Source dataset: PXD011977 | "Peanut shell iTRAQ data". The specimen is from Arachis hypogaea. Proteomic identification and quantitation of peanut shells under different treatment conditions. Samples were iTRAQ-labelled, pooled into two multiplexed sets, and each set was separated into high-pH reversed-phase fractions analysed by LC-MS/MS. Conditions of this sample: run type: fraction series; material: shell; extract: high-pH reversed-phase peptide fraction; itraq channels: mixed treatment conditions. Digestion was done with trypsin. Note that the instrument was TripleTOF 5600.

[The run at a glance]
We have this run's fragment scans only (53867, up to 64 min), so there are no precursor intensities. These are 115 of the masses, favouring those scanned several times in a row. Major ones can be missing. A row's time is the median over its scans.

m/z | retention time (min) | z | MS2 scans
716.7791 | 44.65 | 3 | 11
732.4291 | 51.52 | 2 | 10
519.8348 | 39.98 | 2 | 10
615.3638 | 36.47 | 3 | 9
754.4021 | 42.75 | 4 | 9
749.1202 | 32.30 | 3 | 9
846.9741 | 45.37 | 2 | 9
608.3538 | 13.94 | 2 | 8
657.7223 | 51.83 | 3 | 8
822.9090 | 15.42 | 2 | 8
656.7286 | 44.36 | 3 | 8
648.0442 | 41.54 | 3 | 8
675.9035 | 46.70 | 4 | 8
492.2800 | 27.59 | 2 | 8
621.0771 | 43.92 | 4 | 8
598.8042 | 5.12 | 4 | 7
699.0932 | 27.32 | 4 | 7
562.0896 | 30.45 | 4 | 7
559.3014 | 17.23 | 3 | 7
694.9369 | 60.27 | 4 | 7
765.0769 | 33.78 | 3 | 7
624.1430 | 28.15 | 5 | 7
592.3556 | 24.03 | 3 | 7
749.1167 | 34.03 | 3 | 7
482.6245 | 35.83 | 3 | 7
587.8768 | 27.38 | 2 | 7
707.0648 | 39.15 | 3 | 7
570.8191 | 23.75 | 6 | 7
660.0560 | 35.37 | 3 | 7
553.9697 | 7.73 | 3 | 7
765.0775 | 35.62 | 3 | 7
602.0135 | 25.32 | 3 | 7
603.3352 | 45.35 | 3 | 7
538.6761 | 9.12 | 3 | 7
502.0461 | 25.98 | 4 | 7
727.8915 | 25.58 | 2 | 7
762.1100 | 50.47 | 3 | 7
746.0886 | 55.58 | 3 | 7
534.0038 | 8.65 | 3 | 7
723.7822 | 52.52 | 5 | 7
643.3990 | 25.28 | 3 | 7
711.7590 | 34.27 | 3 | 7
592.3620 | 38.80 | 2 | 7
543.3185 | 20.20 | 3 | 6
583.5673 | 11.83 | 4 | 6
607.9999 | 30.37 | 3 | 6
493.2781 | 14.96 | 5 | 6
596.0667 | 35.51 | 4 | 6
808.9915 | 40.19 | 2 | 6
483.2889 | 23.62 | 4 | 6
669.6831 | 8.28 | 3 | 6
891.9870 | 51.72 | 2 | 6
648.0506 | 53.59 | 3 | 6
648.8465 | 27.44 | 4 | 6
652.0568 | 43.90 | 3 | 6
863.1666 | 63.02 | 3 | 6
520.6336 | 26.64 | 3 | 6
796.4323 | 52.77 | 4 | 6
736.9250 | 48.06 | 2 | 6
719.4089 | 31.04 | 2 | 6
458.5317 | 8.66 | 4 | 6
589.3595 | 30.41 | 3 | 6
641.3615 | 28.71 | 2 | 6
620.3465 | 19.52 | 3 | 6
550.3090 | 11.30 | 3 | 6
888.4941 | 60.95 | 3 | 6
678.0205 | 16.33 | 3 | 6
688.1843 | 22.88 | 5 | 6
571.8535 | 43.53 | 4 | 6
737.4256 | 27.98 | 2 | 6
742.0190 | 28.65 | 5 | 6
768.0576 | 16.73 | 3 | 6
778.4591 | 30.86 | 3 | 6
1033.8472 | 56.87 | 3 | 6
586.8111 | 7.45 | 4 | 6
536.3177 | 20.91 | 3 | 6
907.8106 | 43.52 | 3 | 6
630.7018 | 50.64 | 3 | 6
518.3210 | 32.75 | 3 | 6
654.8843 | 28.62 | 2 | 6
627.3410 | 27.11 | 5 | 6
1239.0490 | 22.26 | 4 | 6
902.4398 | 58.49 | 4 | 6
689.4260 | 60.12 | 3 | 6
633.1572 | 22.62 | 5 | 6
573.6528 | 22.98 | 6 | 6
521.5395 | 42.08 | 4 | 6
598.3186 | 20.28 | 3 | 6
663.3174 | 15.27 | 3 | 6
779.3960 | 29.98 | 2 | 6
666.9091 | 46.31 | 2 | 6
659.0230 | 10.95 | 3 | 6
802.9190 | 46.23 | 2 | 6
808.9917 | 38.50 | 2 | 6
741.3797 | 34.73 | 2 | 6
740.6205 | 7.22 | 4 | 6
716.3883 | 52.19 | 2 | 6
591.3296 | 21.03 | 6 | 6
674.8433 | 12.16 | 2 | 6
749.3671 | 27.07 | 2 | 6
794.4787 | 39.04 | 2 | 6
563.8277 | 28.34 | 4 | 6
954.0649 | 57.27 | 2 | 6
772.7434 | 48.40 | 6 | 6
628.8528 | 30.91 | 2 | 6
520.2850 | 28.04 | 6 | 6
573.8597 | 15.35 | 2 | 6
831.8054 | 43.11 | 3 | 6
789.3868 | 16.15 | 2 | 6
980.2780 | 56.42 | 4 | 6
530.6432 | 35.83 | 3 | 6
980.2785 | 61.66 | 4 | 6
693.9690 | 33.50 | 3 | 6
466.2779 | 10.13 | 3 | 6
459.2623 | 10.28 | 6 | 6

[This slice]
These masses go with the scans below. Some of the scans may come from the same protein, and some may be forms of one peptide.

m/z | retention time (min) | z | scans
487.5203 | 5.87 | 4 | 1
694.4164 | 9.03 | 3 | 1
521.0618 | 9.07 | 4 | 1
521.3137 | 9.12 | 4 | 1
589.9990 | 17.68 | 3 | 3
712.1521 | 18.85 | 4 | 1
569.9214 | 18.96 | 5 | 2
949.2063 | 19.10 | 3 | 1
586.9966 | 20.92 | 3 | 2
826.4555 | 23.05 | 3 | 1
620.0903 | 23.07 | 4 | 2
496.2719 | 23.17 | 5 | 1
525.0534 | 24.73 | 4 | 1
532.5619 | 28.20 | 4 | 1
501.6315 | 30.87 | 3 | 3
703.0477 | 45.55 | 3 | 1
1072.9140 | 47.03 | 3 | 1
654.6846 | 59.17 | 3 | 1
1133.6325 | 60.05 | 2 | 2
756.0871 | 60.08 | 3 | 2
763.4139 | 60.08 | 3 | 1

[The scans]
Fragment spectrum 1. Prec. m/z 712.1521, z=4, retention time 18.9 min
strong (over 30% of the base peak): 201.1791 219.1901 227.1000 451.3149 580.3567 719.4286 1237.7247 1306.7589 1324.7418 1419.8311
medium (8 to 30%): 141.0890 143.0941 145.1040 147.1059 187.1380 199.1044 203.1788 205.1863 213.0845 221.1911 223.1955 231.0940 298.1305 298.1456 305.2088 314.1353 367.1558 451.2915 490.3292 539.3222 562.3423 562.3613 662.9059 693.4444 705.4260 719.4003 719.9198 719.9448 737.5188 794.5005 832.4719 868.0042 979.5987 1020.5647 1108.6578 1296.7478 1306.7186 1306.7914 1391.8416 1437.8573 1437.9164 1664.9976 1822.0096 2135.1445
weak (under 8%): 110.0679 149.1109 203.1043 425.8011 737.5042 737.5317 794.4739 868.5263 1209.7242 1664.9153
Best match: [iTRAQ8plex]-K[iTRAQ8plex]LEEESLPEASTETIEK[iTRAQ8plex] - 99%
Source protein: Uncharacterized protein (Ahy_A09g045038, A0A445BLD8)
Ion assignments: 580.3567 (y(2)), 1324.7418 (b(6)), 451.3149 (y(1)), 719.4286 (b(7)++), 1419.8311 (b(7)-H2O), 1237.7247 (b(5)), 1306.7589 (b(6)-H2O), 693.4444 (y(3)), 794.5005 (y(4)), 562.3423 (y(2)-H2O), 832.4719 (b(9)++), 2135.1445 (b(14)-H2O), 490.3292 (b(3)++), 868.0042 (b(10)++), 1822.0096 (b(11)), 737.5188 (b(1)), 1437.8573 (b(7)), 1209.7242 (a(5)), 425.8011 (b(2)++)

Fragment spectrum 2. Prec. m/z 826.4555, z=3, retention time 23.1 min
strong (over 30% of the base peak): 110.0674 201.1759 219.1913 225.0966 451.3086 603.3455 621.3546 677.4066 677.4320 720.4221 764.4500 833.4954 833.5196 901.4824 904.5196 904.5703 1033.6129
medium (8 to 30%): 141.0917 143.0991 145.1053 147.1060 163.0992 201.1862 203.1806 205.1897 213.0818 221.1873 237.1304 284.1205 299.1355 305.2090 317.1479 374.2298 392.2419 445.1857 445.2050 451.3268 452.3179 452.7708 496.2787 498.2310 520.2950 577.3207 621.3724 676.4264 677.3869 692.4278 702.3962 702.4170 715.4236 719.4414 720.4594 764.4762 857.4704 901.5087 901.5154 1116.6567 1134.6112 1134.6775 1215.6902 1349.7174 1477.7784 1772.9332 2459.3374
Best match: [iTRAQ8plex]-SQTVIAETVDEVHSPEK[iTRAQ8plex] - 99%
Source protein: Uncharacterized protein (Ahy_A09g045038, A0A445BLD8)
Ion assignments: 720.4221 (b(4)), 677.4066 (y(3)), 764.4500 (y(4)), 833.4954 (b(5)), 621.3546 (b(3)), 603.3455 (b(3)-H2O), 692.4278 (a(4)), 392.2419 (b(1)), 520.2950 (b(2)), 702.4170 (b(4)-H2O), 901.5087 (y(5)), 1477.7784 (b(11)), 1134.6112 (b(8)), 1215.6902 (b(9)-H2O), 451.3268 (y(1))

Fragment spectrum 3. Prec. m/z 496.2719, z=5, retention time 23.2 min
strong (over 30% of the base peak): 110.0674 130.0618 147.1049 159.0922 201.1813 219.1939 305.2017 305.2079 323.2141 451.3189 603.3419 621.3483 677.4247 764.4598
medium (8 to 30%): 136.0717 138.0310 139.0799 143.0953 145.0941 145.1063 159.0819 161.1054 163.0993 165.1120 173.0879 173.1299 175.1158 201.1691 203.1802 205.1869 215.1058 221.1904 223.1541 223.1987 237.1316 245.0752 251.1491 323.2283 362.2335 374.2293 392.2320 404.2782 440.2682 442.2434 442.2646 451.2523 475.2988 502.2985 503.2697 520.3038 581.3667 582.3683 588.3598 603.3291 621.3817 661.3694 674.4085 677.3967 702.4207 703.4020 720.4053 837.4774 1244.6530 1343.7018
The same neutral mass as scan 2, at another charge and at about the same time. Recurring here: that scan's b(2), b(3), b(4), y(1) and y(4).
Best match: [iTRAQ8plex]-SQTVIAETVDEVHSPEK[iTRAQ8plex] - 99%
Source protein: Uncharacterized protein (Ahy_A09g045038, A0A445BLD8)
Ion assignments: 451.3189 (y(1)), 603.3419 (b(3)-H2O), 621.3483 (b(3)), 677.4247 (y(3)), 764.4598 (y(4)), 520.3038 (b(2)), 720.4053 (b(4)), 442.2646 (internal QTVI), 702.4207 (b(4)-H2O), 1244.6530 (y(8)), 703.4020 (b(4)-NH3), 451.2523 (y(5)++), 503.2697 (b(2)-NH3), 502.2985 (b(2)-H2O), 1343.7018 (y(9)), 442.2434 (y(5)-H2O++)

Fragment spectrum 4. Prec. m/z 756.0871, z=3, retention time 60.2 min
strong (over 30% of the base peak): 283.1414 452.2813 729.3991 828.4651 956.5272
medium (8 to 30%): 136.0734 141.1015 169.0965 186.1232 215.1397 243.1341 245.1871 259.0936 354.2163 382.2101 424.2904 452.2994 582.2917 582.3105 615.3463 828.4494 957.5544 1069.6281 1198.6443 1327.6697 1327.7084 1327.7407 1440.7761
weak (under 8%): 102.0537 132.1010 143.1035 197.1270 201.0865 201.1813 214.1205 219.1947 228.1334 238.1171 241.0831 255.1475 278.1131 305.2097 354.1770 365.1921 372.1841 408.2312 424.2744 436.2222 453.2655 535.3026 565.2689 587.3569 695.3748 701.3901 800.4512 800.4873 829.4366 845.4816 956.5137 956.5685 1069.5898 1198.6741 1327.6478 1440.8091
Best match: [iTRAQ8plex]-FYNVQIEELPANVAELL - 99%
Source protein: RNA helicase (Ahy_A07g036260, A0A445CFQ1)
Ion assignments: 729.3991 (b(3)), 452.2813 (b(1)), 283.1414 (internal PAN), 382.2101 (internal PANV), 615.3463 (b(2)), 828.4494 (b(4)), 245.1871 (y(2)), 1198.6443 (b(7)), 1440.7761 (b(9)), 136.0734 (imm(Y)), 582.2917 (internal PANVAE), 424.2904 (a(1)), 1327.6697 (b(8)), 132.1010 (y(1)), 587.3569 (a(2)), 1069.5898 (b(6)), 701.3901 (a(3)), 956.5137 (b(5)), 102.0537 (imm(E))

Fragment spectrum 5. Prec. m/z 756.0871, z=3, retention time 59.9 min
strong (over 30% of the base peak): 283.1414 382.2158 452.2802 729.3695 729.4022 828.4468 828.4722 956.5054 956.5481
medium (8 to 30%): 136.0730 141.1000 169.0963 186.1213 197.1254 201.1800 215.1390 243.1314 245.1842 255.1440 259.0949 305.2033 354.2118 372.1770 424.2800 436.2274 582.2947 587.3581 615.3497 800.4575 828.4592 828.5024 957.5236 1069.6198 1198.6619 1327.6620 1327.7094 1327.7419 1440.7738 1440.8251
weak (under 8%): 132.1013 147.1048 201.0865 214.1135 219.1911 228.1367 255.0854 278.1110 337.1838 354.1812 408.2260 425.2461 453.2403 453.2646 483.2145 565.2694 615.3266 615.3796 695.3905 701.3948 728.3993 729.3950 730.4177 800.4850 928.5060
The same precursor as scan 4 and at about the same time. Recurring here: scan 4's b(3), b(4), b(5), b(7), b(8), b(9), y(1) and y(2).
Best match: [iTRAQ8plex]-FYNVQIEELPANVAELL - 99%
Source protein: RNA helicase (Ahy_A07g036260, A0A445CFQ1)
Ion assignments: 729.4022 (y(7)), 283.1414 (internal PAN), 452.2802 (b(1)), 956.5054 (b(5)), 615.3497 (b(2)), 136.0730 (imm(Y)), 1069.6198 (b(6)), 828.4592 (b(4)), 800.4575 (a(4)), 372.1770 (internal IEE), 245.1842 (y(2)), 1440.7738 (b(9)), 424.2800 (a(1)), 1327.6620 (b(8)), 1198.6619 (b(7)), 587.3581 (a(2)), 729.3950 (b(3)), 132.1013 (y(1)), 701.3948 (a(3))

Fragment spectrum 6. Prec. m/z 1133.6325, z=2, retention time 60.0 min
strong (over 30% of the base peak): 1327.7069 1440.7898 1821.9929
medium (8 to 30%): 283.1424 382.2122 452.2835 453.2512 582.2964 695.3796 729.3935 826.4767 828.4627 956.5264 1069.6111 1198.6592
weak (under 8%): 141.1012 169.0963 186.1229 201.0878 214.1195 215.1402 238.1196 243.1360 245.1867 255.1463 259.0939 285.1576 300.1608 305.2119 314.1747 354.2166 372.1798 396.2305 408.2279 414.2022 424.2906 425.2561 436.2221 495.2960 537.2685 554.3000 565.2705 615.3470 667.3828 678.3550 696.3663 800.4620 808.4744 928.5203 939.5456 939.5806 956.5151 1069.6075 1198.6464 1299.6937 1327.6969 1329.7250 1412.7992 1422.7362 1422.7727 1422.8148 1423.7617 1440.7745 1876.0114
The same neutral mass as scan 4, in a different charge state and at about the same time. Recurring here: scan 4's b(3), b(4), b(5), b(6), b(7), b(8), b(9) and y(2).
Best match: [iTRAQ8plex]-FYNVQIEELPANVAELL - 99%
Source protein: RNA helicase (Ahy_A07g036260, A0A445CFQ1)
Ion assignments: 1821.9929 (b(13)), 283.1424 (internal PAN), 828.4627 (b(4)), 382.2122 (internal PANV), 826.4767 (y(8)), 729.3935 (b(3)), 453.2512 (internal PANVA), 452.2835 (b(1)), 1327.6969 (b(8)), 615.3470 (b(2)), 1198.6464 (b(7)), 1069.6075 (b(6)), 1440.7745 (b(9)), 245.1867 (y(2)), 372.1798 (internal IEE), 414.2022 (internal NVAE), 285.1576 (internal ANV), 1422.7727 (b(9)-H2O), 314.1747 (internal AEL), 1876.0114 (b(14)-NH3), 808.4744 (y(8)-H2O), 800.4620 (a(4)), 928.5203 (a(5)), 956.5151 (b(5)), 1423.7617 (b(9)-NH3), 1299.6937 (a(8)), 305.2119 (whole tag), 424.2906 (a(1)), 939.5456 (y(9))

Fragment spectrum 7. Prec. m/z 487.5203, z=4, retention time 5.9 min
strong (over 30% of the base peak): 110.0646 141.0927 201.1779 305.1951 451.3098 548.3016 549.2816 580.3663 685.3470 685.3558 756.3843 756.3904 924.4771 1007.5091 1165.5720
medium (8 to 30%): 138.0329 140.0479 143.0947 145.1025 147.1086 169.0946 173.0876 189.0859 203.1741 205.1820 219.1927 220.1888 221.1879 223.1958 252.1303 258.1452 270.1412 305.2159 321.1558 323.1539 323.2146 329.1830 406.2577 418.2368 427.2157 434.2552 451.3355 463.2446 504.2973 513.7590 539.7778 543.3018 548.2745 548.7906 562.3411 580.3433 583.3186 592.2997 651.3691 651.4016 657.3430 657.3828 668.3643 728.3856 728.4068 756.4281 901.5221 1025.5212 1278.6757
Best match: [iTRAQ8plex]-ENHAPATASIAEK[iTRAQ8plex] - 99%
Source protein: Uncharacterized protein (Ahy_A09g045038, A0A445BLD8)
Ion assignments: 451.3098 (y(1)), 756.3904 (b(4)), 1165.5720 (b(9)-H2O), 685.3558 (b(3)), 580.3663 (y(2)), 1007.5091 (b(7)-H2O), 548.3016 (b(2)), 924.4771 (b(6)), 434.2552 (b(1)), 651.4016 (y(3)), 592.2997 (b(9)++), 406.2577 (a(1)), 562.3411 (y(2)-H2O), 539.7778 (b(8)-H2O++), 1025.5212 (b(7)), 1278.6757 (b(10)-H2O), 548.7906 (b(8)++)

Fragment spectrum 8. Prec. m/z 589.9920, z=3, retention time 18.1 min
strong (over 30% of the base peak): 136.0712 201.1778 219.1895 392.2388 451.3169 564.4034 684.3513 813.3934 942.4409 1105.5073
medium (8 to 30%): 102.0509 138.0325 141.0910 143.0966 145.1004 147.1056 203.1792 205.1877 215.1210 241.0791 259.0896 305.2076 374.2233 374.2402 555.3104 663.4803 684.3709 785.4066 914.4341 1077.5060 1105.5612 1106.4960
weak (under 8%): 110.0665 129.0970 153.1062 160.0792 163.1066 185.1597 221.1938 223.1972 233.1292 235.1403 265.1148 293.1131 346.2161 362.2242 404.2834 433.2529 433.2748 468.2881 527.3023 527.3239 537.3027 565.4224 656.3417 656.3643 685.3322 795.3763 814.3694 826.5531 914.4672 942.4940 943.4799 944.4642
Best match: [iTRAQ8plex]-SYEEEYVLK[iTRAQ8plex] - 99%
Source protein: 2Fe-2S ferredoxin-type domain-containing protein (Ahy_B09g095250, A0A444XE35)
Ion assignments: 942.4409 (b(5)), 451.3169 (y(1)), 813.3934 (b(4)), 564.4034 (y(2)), 684.3513 (b(3)), 392.2388 (b(1)), 1105.5073 (b(6)), 555.3104 (b(2)), 663.4803 (y(3)), 1077.5060 (a(6)), 537.3027 (b(2)-H2O), 656.3643 (a(3)), 293.1131 (internal YE), 795.3763 (b(4)-H2O)

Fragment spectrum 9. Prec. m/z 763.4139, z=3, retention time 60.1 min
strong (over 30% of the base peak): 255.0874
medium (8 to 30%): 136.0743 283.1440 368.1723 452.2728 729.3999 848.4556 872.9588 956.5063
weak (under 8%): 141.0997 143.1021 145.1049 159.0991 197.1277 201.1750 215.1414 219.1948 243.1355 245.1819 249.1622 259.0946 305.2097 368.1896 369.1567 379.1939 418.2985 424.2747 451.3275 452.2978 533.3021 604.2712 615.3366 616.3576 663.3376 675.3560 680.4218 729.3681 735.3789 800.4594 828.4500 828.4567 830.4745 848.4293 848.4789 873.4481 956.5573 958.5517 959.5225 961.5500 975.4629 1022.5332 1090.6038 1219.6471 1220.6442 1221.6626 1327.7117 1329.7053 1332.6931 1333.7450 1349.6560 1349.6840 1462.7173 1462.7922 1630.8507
Relative to scan 6, this peptide measures about 21.97 Da heavier. The peaks in common include scan 6's b(1), b(2), b(3), b(4), b(5) and y(2). Moved by the same mass: scan 6's b(8) to 1349.6560, b(9) to 1462.7173.
Best match: [iTRAQ8plex]-FYNVQIEELPANVAELL and a sodium ion in place of a proton (+21.982 Da), position not fixed by the fragments - 90%
Source protein: RNA helicase (Ahy_A07g036260, A0A445CFQ1)
Ion assignments: 729.3999 (b(3)), 452.2728 (b(1)), 136.0743 (imm(Y)), 956.5063 (b(5)), 1630.8507 (b(11)), 1349.6560 (b(8)), 615.3366 (b(2)), 305.2097 (whole tag), 828.4567 (b(4)), 1332.6931 (y(12)), 1462.7173 (b(9)), 800.4594 (a(4)), 1220.6442 (b(7)), 245.1819 (y(2))

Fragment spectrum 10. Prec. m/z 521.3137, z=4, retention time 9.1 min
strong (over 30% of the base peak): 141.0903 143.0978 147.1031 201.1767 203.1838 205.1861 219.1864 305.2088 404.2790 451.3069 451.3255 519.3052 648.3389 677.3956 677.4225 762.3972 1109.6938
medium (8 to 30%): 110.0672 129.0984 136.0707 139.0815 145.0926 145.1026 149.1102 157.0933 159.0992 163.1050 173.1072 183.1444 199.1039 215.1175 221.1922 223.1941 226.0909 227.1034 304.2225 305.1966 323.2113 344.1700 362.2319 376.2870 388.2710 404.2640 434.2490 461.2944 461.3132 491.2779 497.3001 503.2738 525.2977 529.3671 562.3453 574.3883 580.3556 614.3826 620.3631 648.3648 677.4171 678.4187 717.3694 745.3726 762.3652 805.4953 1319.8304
Best match: [iTRAQ8plex]-VDENPIK[iTRAQ8plex]PEK[iTRAQ8plex] via the M+1 peak - 95%
Source protein: Uncharacterized protein (Ahy_A09g045038, A0A445BLD8)
Ion assignments: 762.3972 (b(4)), 519.3052 (b(2)), 305.2088 (whole tag), 451.3255 (y(1)), 404.2790 (b(1)), 648.3389 (b(3)), 1109.6938 (y(4)), 580.3556 (y(2)), 678.4187 (y(3) isotope), 562.3453 (y(2)-H2O), 376.2870 (a(1)), 1319.8304 (y(6)), 620.3631 (a(3)), 745.3726 (b(4)-NH3), 677.4171 (y(3))

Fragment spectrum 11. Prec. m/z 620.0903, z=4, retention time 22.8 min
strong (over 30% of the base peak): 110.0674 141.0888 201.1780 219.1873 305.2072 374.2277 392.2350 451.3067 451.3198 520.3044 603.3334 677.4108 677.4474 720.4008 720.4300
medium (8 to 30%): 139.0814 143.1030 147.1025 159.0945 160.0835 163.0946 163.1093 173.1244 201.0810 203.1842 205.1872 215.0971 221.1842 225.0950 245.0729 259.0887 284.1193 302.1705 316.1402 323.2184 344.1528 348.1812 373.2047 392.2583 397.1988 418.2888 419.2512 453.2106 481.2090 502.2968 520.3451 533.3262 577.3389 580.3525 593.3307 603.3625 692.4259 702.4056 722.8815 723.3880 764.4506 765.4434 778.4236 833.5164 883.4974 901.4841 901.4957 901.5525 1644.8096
Same neutral mass as scan 3, at another charge and at about the same time. Shared peaks include scan 3's b(2), y(1), y(3) and y(4).
Best match: [iTRAQ8plex]-SQTVIAETVDEVHSPEK[iTRAQ8plex] - 99%
Source protein: Uncharacterized protein (Ahy_A09g045038, A0A445BLD8)
Ion assignments: 677.4108 (y(3)), 603.3334 (b(3)-H2O), 520.3044 (b(2)), 451.3198 (y(1)), 720.4300 (b(4)), 502.2968 (b(2)-H2O), 723.3880 (y(10)++ isotope), 833.5164 (b(5)), 901.4957 (y(5)), 764.4506 (y(4)), 883.4974 (y(5)-H2O), 702.4056 (b(4)-H2O), 580.3525 (y(2)), 722.8815 (y(10)++), 453.2106 (internal EVHS), 1644.8096 (y(12)), 692.4259 (a(4))

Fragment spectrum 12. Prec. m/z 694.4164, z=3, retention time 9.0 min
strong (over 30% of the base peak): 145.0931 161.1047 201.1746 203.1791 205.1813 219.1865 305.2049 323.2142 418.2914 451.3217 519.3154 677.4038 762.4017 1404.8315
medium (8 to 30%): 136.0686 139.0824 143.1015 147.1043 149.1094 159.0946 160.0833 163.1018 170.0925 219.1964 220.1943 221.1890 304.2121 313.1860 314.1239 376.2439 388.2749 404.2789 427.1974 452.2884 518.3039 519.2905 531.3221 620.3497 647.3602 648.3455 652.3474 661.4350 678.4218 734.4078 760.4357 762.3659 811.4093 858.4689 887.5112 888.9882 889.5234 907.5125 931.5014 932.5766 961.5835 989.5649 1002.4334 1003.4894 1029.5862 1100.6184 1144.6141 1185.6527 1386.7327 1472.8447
Best match: [iTRAQ8plex]-VDENPIK[iTRAQ8plex]PEK[iTRAQ8plex] - 95%
Source protein: Uncharacterized protein (Ahy_A09g045038, A0A445BLD8)
Ion assignments: 677.4038 (y(3)), 762.4017 (b(4)), 451.3217 (y(1)), 519.3154 (b(2)), 1404.8315 (b(7)), 404.2789 (b(1)), 648.3455 (b(3)), 620.3497 (a(3))

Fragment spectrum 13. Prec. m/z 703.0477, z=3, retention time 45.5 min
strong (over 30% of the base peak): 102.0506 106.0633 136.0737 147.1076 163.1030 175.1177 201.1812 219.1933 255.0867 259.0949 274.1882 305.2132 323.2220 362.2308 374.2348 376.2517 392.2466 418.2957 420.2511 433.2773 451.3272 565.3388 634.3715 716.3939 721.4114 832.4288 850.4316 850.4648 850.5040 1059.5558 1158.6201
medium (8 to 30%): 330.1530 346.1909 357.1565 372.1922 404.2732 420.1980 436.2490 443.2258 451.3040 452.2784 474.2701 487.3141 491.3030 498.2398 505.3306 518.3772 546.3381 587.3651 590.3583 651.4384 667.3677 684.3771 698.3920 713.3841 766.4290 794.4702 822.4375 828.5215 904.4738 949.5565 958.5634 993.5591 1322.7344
Best match: [iTRAQ8plex]-SIESEVVDLDELEAVR - 99%
Source protein: GTD-binding domain-containing protein (Ahy_A06g027534, A0A445CNY3)
Ion assignments: 175.1177 (y(1)), 305.2132 (whole tag), 274.1882 (y(2)), 634.3715 (b(3)), 1158.6201 (y(10)), 721.4114 (b(4)), 392.2466 (b(1)), 832.4288 (b(5)-H2O), 716.3939 (y(6)), 474.2701 (y(4)), 698.3920 (y(6)-H2O), 505.3306 (b(2)), 487.3141 (b(2)-H2O)

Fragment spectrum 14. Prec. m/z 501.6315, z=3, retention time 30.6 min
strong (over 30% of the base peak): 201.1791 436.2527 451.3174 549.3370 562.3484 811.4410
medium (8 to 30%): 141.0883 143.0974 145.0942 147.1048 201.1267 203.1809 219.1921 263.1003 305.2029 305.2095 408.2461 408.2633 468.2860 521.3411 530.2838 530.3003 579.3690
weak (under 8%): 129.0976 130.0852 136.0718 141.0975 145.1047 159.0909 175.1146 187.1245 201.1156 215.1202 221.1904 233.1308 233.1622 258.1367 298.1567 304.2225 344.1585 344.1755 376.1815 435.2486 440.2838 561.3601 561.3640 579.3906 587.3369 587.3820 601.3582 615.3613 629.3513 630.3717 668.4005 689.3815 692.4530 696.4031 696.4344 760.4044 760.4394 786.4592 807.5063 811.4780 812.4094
Best match: [iTRAQ8plex]-MLFDIQK[iTRAQ8plex] - 99%
Source protein: RNA helicase (Ahy_A07g036260, A0A445CFQ1)
Ion assignments: 436.2527 (b(1)), 811.4410 (b(4)), 451.3174 (y(1)), 549.3370 (b(2)), 562.3484 (y(2)-NH3), 305.2095 (whole tag), 521.3411 (a(2)), 263.1003 (internal FD), 579.3690 (y(2)), 408.2633 (a(1)), 696.4031 (b(3)), 668.4005 (a(3)), 561.3640 (y(2)-H2O), 692.4530 (y(3))

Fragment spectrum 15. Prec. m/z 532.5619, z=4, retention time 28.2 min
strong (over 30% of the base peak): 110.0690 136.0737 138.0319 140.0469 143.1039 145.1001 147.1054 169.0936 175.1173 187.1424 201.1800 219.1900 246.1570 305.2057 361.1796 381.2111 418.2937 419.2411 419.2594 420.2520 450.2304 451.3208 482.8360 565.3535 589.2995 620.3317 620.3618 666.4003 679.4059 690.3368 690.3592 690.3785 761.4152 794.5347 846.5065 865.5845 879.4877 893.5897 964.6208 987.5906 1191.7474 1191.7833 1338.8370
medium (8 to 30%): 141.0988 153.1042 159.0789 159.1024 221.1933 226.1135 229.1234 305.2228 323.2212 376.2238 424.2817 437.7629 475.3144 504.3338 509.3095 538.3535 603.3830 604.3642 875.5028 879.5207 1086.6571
Best match: [iTRAQ8plex]-K[iTRAQ8plex]GVAINFVTLDDAR - 99%
Source protein: a variant or close relative of RNA helicase (Ahy_A07g036260, A0A445CFQ1)
Ion assignments: 246.1570 (y(2)), 690.3368 (y(6)), 893.5897 (b(3)), 964.6208 (b(4)), 175.1173 (y(1)), 1191.7833 (b(6)), 1338.8370 (b(7)), 361.1796 (y(3)), 794.5347 (b(2)), 589.2995 (y(5))
Further peaks fit a co-eluting peptide: [iTRAQ8plex]-FGLGAEVGISTSR (3+, m/z 533.30): 450.2304 (y(4)), 620.3317 (y(6)), 679.4059 (b(4)), 879.4877 (b(6))

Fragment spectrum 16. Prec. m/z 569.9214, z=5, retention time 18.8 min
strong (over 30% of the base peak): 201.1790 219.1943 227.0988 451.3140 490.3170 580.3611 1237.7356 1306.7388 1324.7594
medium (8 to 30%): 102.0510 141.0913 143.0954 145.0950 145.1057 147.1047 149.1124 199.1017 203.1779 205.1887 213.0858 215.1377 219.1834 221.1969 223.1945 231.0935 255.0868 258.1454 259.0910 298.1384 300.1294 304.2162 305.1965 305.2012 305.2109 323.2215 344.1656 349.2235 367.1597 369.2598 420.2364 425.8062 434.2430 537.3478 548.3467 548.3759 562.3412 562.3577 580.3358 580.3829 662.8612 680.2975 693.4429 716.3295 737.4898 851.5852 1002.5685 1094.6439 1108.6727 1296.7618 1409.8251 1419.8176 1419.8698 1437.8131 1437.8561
Same neutral mass as scan 1, in a different charge state and at about the same time. Shared peaks include scan 1's b(2)++, b(3)++, b(5), b(6), b(7), y(1), y(2) and y(3).
Best match: [iTRAQ8plex]-K[iTRAQ8plex]LEEESLPEASTETIEK[iTRAQ8plex] - 99%
Source protein: Uncharacterized protein (Ahy_A09g045038, A0A445BLD8)
Ion assignments: 451.3140 (y(1)), 1306.7388 (b(6)-H2O), 1324.7594 (b(6)), 580.3611 (y(2)), 1237.7356 (b(5)), 490.3170 (b(3)++), 298.1384 (internal PEA), 1108.6727 (b(4)), 1437.8561 (b(7)), 1419.8176 (b(7)-H2O), 369.2598 (b(1)++), 305.2109 (whole tag), 1296.7618 (a(6)), 425.8062 (b(2)++), 562.3577 (y(2)-H2O), 693.4429 (y(3))

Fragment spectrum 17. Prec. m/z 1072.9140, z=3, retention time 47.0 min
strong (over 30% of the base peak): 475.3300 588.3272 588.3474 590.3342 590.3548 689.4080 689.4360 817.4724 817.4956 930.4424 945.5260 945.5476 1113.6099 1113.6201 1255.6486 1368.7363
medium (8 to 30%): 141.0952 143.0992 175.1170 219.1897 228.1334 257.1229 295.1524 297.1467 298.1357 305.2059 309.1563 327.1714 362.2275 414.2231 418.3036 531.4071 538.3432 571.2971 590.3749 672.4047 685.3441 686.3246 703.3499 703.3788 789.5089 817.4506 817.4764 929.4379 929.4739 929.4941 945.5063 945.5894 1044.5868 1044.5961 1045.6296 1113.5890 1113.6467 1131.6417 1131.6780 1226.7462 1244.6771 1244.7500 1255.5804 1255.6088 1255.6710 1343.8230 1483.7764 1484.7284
Best match: [iTRAQ8plex]-GIDVQQVSLVINYDLPTQPEN[Deamidated]YLHR - 99%
Source protein: RNA helicase (Ahy_A07g036260, A0A445CFQ1)
Ion assignments: 588.3272 (y(4)), 590.3548 (b(3)), 689.4080 (b(4)), 1255.6486 (y(21)-H2O++), 817.4724 (b(5)), 1113.6201 (b(8)-H2O), 945.5260 (b(6)), 1131.6417 (b(8)), 571.2971 (y(4)-NH3), 1255.6088 (y(10)), 175.1170 (y(1)), 703.3499 (y(5)), 1044.5961 (b(7)), 295.1524 (y(2)-NH3), 929.4379 (y(7)), 362.2275 (b(1)), 686.3246 (y(5)-NH3)

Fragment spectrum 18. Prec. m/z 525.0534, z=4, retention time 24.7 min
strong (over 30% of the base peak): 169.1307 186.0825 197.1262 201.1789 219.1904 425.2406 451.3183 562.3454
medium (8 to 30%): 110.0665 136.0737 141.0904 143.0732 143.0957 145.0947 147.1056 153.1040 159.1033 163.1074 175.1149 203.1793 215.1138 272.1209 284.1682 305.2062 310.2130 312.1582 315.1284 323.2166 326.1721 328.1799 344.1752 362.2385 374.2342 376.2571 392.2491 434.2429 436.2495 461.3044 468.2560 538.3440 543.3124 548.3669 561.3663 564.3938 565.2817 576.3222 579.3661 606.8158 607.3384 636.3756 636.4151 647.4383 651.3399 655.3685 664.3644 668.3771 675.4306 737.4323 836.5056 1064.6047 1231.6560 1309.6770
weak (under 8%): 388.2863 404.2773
Best match: [iTRAQ8plex]-SLGLIPSVSDRPEVPAR - 90%
Source protein: Syndetin C-terminal domain-containing protein (Ahy_A03g016981, A0A445E4Z3)
Ion assignments: 562.3454 (b(3)), 1309.6770 (y(12)), 675.4306 (b(4)), 647.4383 (a(4)), 175.1149 (y(1)), 326.1721 (y(6)-NH3++), 668.3771 (y(6)), 651.3399 (y(6)-NH3), 606.8158 (y(11)++)

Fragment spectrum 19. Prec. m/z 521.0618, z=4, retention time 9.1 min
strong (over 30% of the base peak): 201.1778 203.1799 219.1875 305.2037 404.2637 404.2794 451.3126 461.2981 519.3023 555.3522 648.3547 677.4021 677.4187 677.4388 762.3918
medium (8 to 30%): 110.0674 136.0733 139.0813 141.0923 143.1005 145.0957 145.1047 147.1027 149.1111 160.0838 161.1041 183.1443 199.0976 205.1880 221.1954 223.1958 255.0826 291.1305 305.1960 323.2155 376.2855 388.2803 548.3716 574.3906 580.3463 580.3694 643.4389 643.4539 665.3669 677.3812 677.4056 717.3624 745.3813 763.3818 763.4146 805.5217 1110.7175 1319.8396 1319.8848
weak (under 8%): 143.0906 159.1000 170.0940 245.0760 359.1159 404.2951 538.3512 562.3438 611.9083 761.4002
Same neutral mass as scan 12, at another charge and at about the same time. Recurring here: that scan's b(1), b(2), b(3), b(4), y(1) and y(3).
Best match: [iTRAQ8plex]-VDENPIK[iTRAQ8plex]PEK[iTRAQ8plex] - 99%
Source protein: Uncharacterized protein (Ahy_A09g045038, A0A445BLD8)
Ion assignments: 762.3918 (b(4)), 519.3023 (b(2)), 451.3126 (y(1)), 648.3547 (b(3)), 677.4187 (y(3)), 404.2794 (b(1)), 555.3522 (y(4)++), 745.3813 (b(4)-NH3), 580.3694 (y(2)), 1319.8396 (y(6)), 643.4389 (internal PIK[iTRAQ8plex]), 376.2855 (a(1)), 562.3438 (y(2)-H2O), 611.9083 (y(5)++), 359.1159 (internal DEN)

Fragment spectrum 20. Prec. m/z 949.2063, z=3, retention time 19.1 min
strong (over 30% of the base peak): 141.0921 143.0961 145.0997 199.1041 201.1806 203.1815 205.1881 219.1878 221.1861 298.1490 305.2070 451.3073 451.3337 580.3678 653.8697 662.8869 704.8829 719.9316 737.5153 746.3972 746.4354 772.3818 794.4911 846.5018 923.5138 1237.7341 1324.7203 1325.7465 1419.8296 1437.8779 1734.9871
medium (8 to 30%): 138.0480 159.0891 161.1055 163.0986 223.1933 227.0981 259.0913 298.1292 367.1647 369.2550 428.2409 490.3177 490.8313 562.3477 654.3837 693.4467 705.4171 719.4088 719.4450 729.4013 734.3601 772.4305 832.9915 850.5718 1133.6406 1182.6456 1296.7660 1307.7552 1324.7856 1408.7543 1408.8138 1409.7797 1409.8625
Same neutral mass as scan 1, at another charge and at about the same time. Recurring here: that scan's b(1), b(3)++, b(5), y(2), y(3) and y(4).
Best match: [iTRAQ8plex]-K[iTRAQ8plex]LEEESLPEASTETIEK[iTRAQ8plex] - 99%
Source protein: Uncharacterized protein (Ahy_A09g045038, A0A445BLD8)
Ion assignments: 1419.8296 (b(7)-H2O), 580.3678 (y(2)), 662.8869 (b(6)++), 1237.7341 (b(5)), 737.5153 (b(1)), 794.4911 (y(4)), 653.8697 (b(6)-H2O++), 704.8829 (y(10)++), 1734.9871 (b(10)), 369.2550 (b(1)++), 1408.7543 (y(10)), 490.3177 (b(3)++), 693.4467 (y(3)), 1307.7552 (b(6)-NH3), 562.3477 (y(2)-H2O), 1182.6456 (y(8))

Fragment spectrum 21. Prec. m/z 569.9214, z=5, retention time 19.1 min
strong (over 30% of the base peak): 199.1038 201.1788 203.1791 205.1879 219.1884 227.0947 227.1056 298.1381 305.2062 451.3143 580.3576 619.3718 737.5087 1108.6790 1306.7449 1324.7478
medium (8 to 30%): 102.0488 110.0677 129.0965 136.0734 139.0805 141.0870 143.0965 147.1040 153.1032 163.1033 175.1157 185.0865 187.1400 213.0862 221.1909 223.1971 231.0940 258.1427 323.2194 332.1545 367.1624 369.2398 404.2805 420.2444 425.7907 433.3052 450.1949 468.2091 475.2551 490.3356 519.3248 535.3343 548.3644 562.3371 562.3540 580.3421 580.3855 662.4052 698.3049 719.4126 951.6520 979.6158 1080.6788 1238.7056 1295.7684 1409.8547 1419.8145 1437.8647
The same precursor as scan 16 and at about the same time. Shared peaks include scan 16's b(4), b(6), y(1) and y(2).
Best match: [iTRAQ8plex]-K[iTRAQ8plex]LEEESLPEASTETIEK[iTRAQ8plex] - 90%
Source protein: Uncharacterized protein (Ahy_A09g045038, A0A445BLD8)
Ion assignments: 1306.7449 (b(6)-H2O), 451.3143 (y(1)), 1324.7478 (b(6)), 580.3576 (y(2)), 619.3718 (b(5)++), 737.5087 (b(1)), 1108.6790 (b(4)), 298.1381 (internal PEA), 1419.8145 (b(7)-H2O), 719.4126 (b(7)++), 562.3540 (y(2)-H2O), 1080.6788 (a(4)), 433.3052 (y(1)-H2O), 951.6520 (a(3))

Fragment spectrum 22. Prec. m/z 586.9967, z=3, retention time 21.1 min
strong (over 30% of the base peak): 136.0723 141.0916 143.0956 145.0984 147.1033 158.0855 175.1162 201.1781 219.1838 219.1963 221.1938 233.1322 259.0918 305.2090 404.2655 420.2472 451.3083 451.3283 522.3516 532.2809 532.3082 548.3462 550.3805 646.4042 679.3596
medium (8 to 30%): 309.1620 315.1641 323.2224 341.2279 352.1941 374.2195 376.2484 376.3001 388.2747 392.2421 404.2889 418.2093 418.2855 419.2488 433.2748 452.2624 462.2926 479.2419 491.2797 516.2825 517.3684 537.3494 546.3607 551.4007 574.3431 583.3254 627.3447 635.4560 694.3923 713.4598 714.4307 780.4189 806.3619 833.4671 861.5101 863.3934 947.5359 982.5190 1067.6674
Best match: unidentified

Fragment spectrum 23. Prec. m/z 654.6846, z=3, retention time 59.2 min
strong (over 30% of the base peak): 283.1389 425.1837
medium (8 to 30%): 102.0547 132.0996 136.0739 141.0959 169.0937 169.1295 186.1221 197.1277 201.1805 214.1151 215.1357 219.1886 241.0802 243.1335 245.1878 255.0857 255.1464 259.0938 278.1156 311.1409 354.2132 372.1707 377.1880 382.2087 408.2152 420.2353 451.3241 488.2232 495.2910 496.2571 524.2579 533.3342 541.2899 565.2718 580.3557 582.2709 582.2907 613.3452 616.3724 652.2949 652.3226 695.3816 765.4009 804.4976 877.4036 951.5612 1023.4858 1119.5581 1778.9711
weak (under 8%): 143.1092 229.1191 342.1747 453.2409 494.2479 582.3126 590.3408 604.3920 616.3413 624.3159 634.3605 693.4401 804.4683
Against scan 4, the neutral mass is about 304.21 Da lighter. Shared peaks include scan 4's y(1) and y(2). Shifted by that mass: that scan's b(2) to 311.1409, b(3) to 425.1837.
Best match: FYNVQIEELPANVAELL - 90%
Source protein: RNA helicase (Ahy_A07g036260, A0A445CFQ1)
Ion assignments: 425.1837 (b(3)), 382.2087 (internal PANV), 136.0739 (imm(Y)), 582.2907 (internal PANVAE), 132.0996 (y(1)), 245.1878 (y(2)), 311.1409 (b(2)), 1023.4858 (b(8)), 765.4009 (b(6)), 377.1880 (internal YNV), 877.4036 (b(7)-NH3), 496.2571 (a(4)), 652.3226 (b(5)), 524.2579 (b(4)), 102.0547 (imm(E)), 1119.5581 (b(9)-NH3), 624.3159 (a(5))

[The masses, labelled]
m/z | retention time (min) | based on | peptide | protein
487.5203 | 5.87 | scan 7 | [iTRAQ8plex]-ENHAPATASIAEK[iTRAQ8plex] | Uncharacterized protein (A0A445BLD8)
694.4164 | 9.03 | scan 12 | [iTRAQ8plex]-VDENPIK[iTRAQ8plex]PEK[iTRAQ8plex] | Uncharacterized protein (A0A445BLD8)
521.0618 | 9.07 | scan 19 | [iTRAQ8plex]-VDENPIK[iTRAQ8plex]PEK[iTRAQ8plex] | Uncharacterized protein (A0A445BLD8)
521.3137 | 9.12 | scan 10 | [iTRAQ8plex]-VDENPIK[iTRAQ8plex]PEK[iTRAQ8plex] via the M+1 peak | Uncharacterized protein (A0A445BLD8)
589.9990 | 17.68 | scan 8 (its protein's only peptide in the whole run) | [iTRAQ8plex]-SYEEEYVLK[iTRAQ8plex] | 2Fe-2S ferredoxin-type domain-containing protein (A0A444XE35) (rests on one peptide)
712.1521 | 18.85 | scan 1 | [iTRAQ8plex]-K[iTRAQ8plex]LEEESLPEASTETIEK[iTRAQ8plex] | Uncharacterized protein (A0A445BLD8)
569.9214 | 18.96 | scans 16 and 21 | [iTRAQ8plex]-K[iTRAQ8plex]LEEESLPEASTETIEK[iTRAQ8plex] | Uncharacterized protein (A0A445BLD8)
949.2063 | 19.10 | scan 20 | [iTRAQ8plex]-K[iTRAQ8plex]LEEESLPEASTETIEK[iTRAQ8plex] | Uncharacterized protein (A0A445BLD8)
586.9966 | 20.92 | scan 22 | unassigned | -
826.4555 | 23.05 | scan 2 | [iTRAQ8plex]-SQTVIAETVDEVHSPEK[iTRAQ8plex] | Uncharacterized protein (A0A445BLD8)
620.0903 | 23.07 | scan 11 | [iTRAQ8plex]-SQTVIAETVDEVHSPEK[iTRAQ8plex] | Uncharacterized protein (A0A445BLD8)
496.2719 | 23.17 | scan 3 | [iTRAQ8plex]-SQTVIAETVDEVHSPEK[iTRAQ8plex] | Uncharacterized protein (A0A445BLD8)
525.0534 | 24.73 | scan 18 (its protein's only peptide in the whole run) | [iTRAQ8plex]-SLGLIPSVSDRPEVPAR | Syndetin C-terminal domain-containing protein (A0A445E4Z3) (rests on one peptide)
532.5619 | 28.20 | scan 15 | [iTRAQ8plex]-K[iTRAQ8plex]GVAINFVTLDDAR | a variant or close relative of RNA helicase (A0A445CFQ1)
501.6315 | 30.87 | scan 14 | [iTRAQ8plex]-MLFDIQK[iTRAQ8plex] | RNA helicase (A0A445CFQ1)
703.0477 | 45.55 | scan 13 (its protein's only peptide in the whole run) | [iTRAQ8plex]-SIESEVVDLDELEAVR | GTD-binding domain-containing protein (A0A445CNY3) (rests on one peptide)
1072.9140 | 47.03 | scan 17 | [iTRAQ8plex]-GIDVQQVSLVINYDLPTQPEN[Deamidated]YLHR | RNA helicase (A0A445CFQ1)
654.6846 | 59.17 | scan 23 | FYNVQIEELPANVAELL | RNA helicase (A0A445CFQ1)
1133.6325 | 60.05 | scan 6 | [iTRAQ8plex]-FYNVQIEELPANVAELL | RNA helicase (A0A445CFQ1)
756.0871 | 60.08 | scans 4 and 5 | [iTRAQ8plex]-FYNVQIEELPANVAELL | RNA helicase (A0A445CFQ1)
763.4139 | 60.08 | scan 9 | [iTRAQ8plex]-FYNVQIEELPANVAELL plus a sodium ion in place of a proton (+21.982 Da), site not determined | RNA helicase (A0A445CFQ1)

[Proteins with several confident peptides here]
- Scans 1, 2, 3, 7, 10, 11, 12, 16, 19, 20 and 21: 4 peptides of Uncharacterized protein (Ahy_A09g045038, A0A445BLD8). These scans cover residues 175-191, 448-457, 463-479 and 594-606 of its 759 residues.
- Scans 4, 5, 6, 9, 14, 15, 17 and 23: 4 peptides of RNA helicase (Ahy_A07g036260, A0A445CFQ1) or of its close relatives.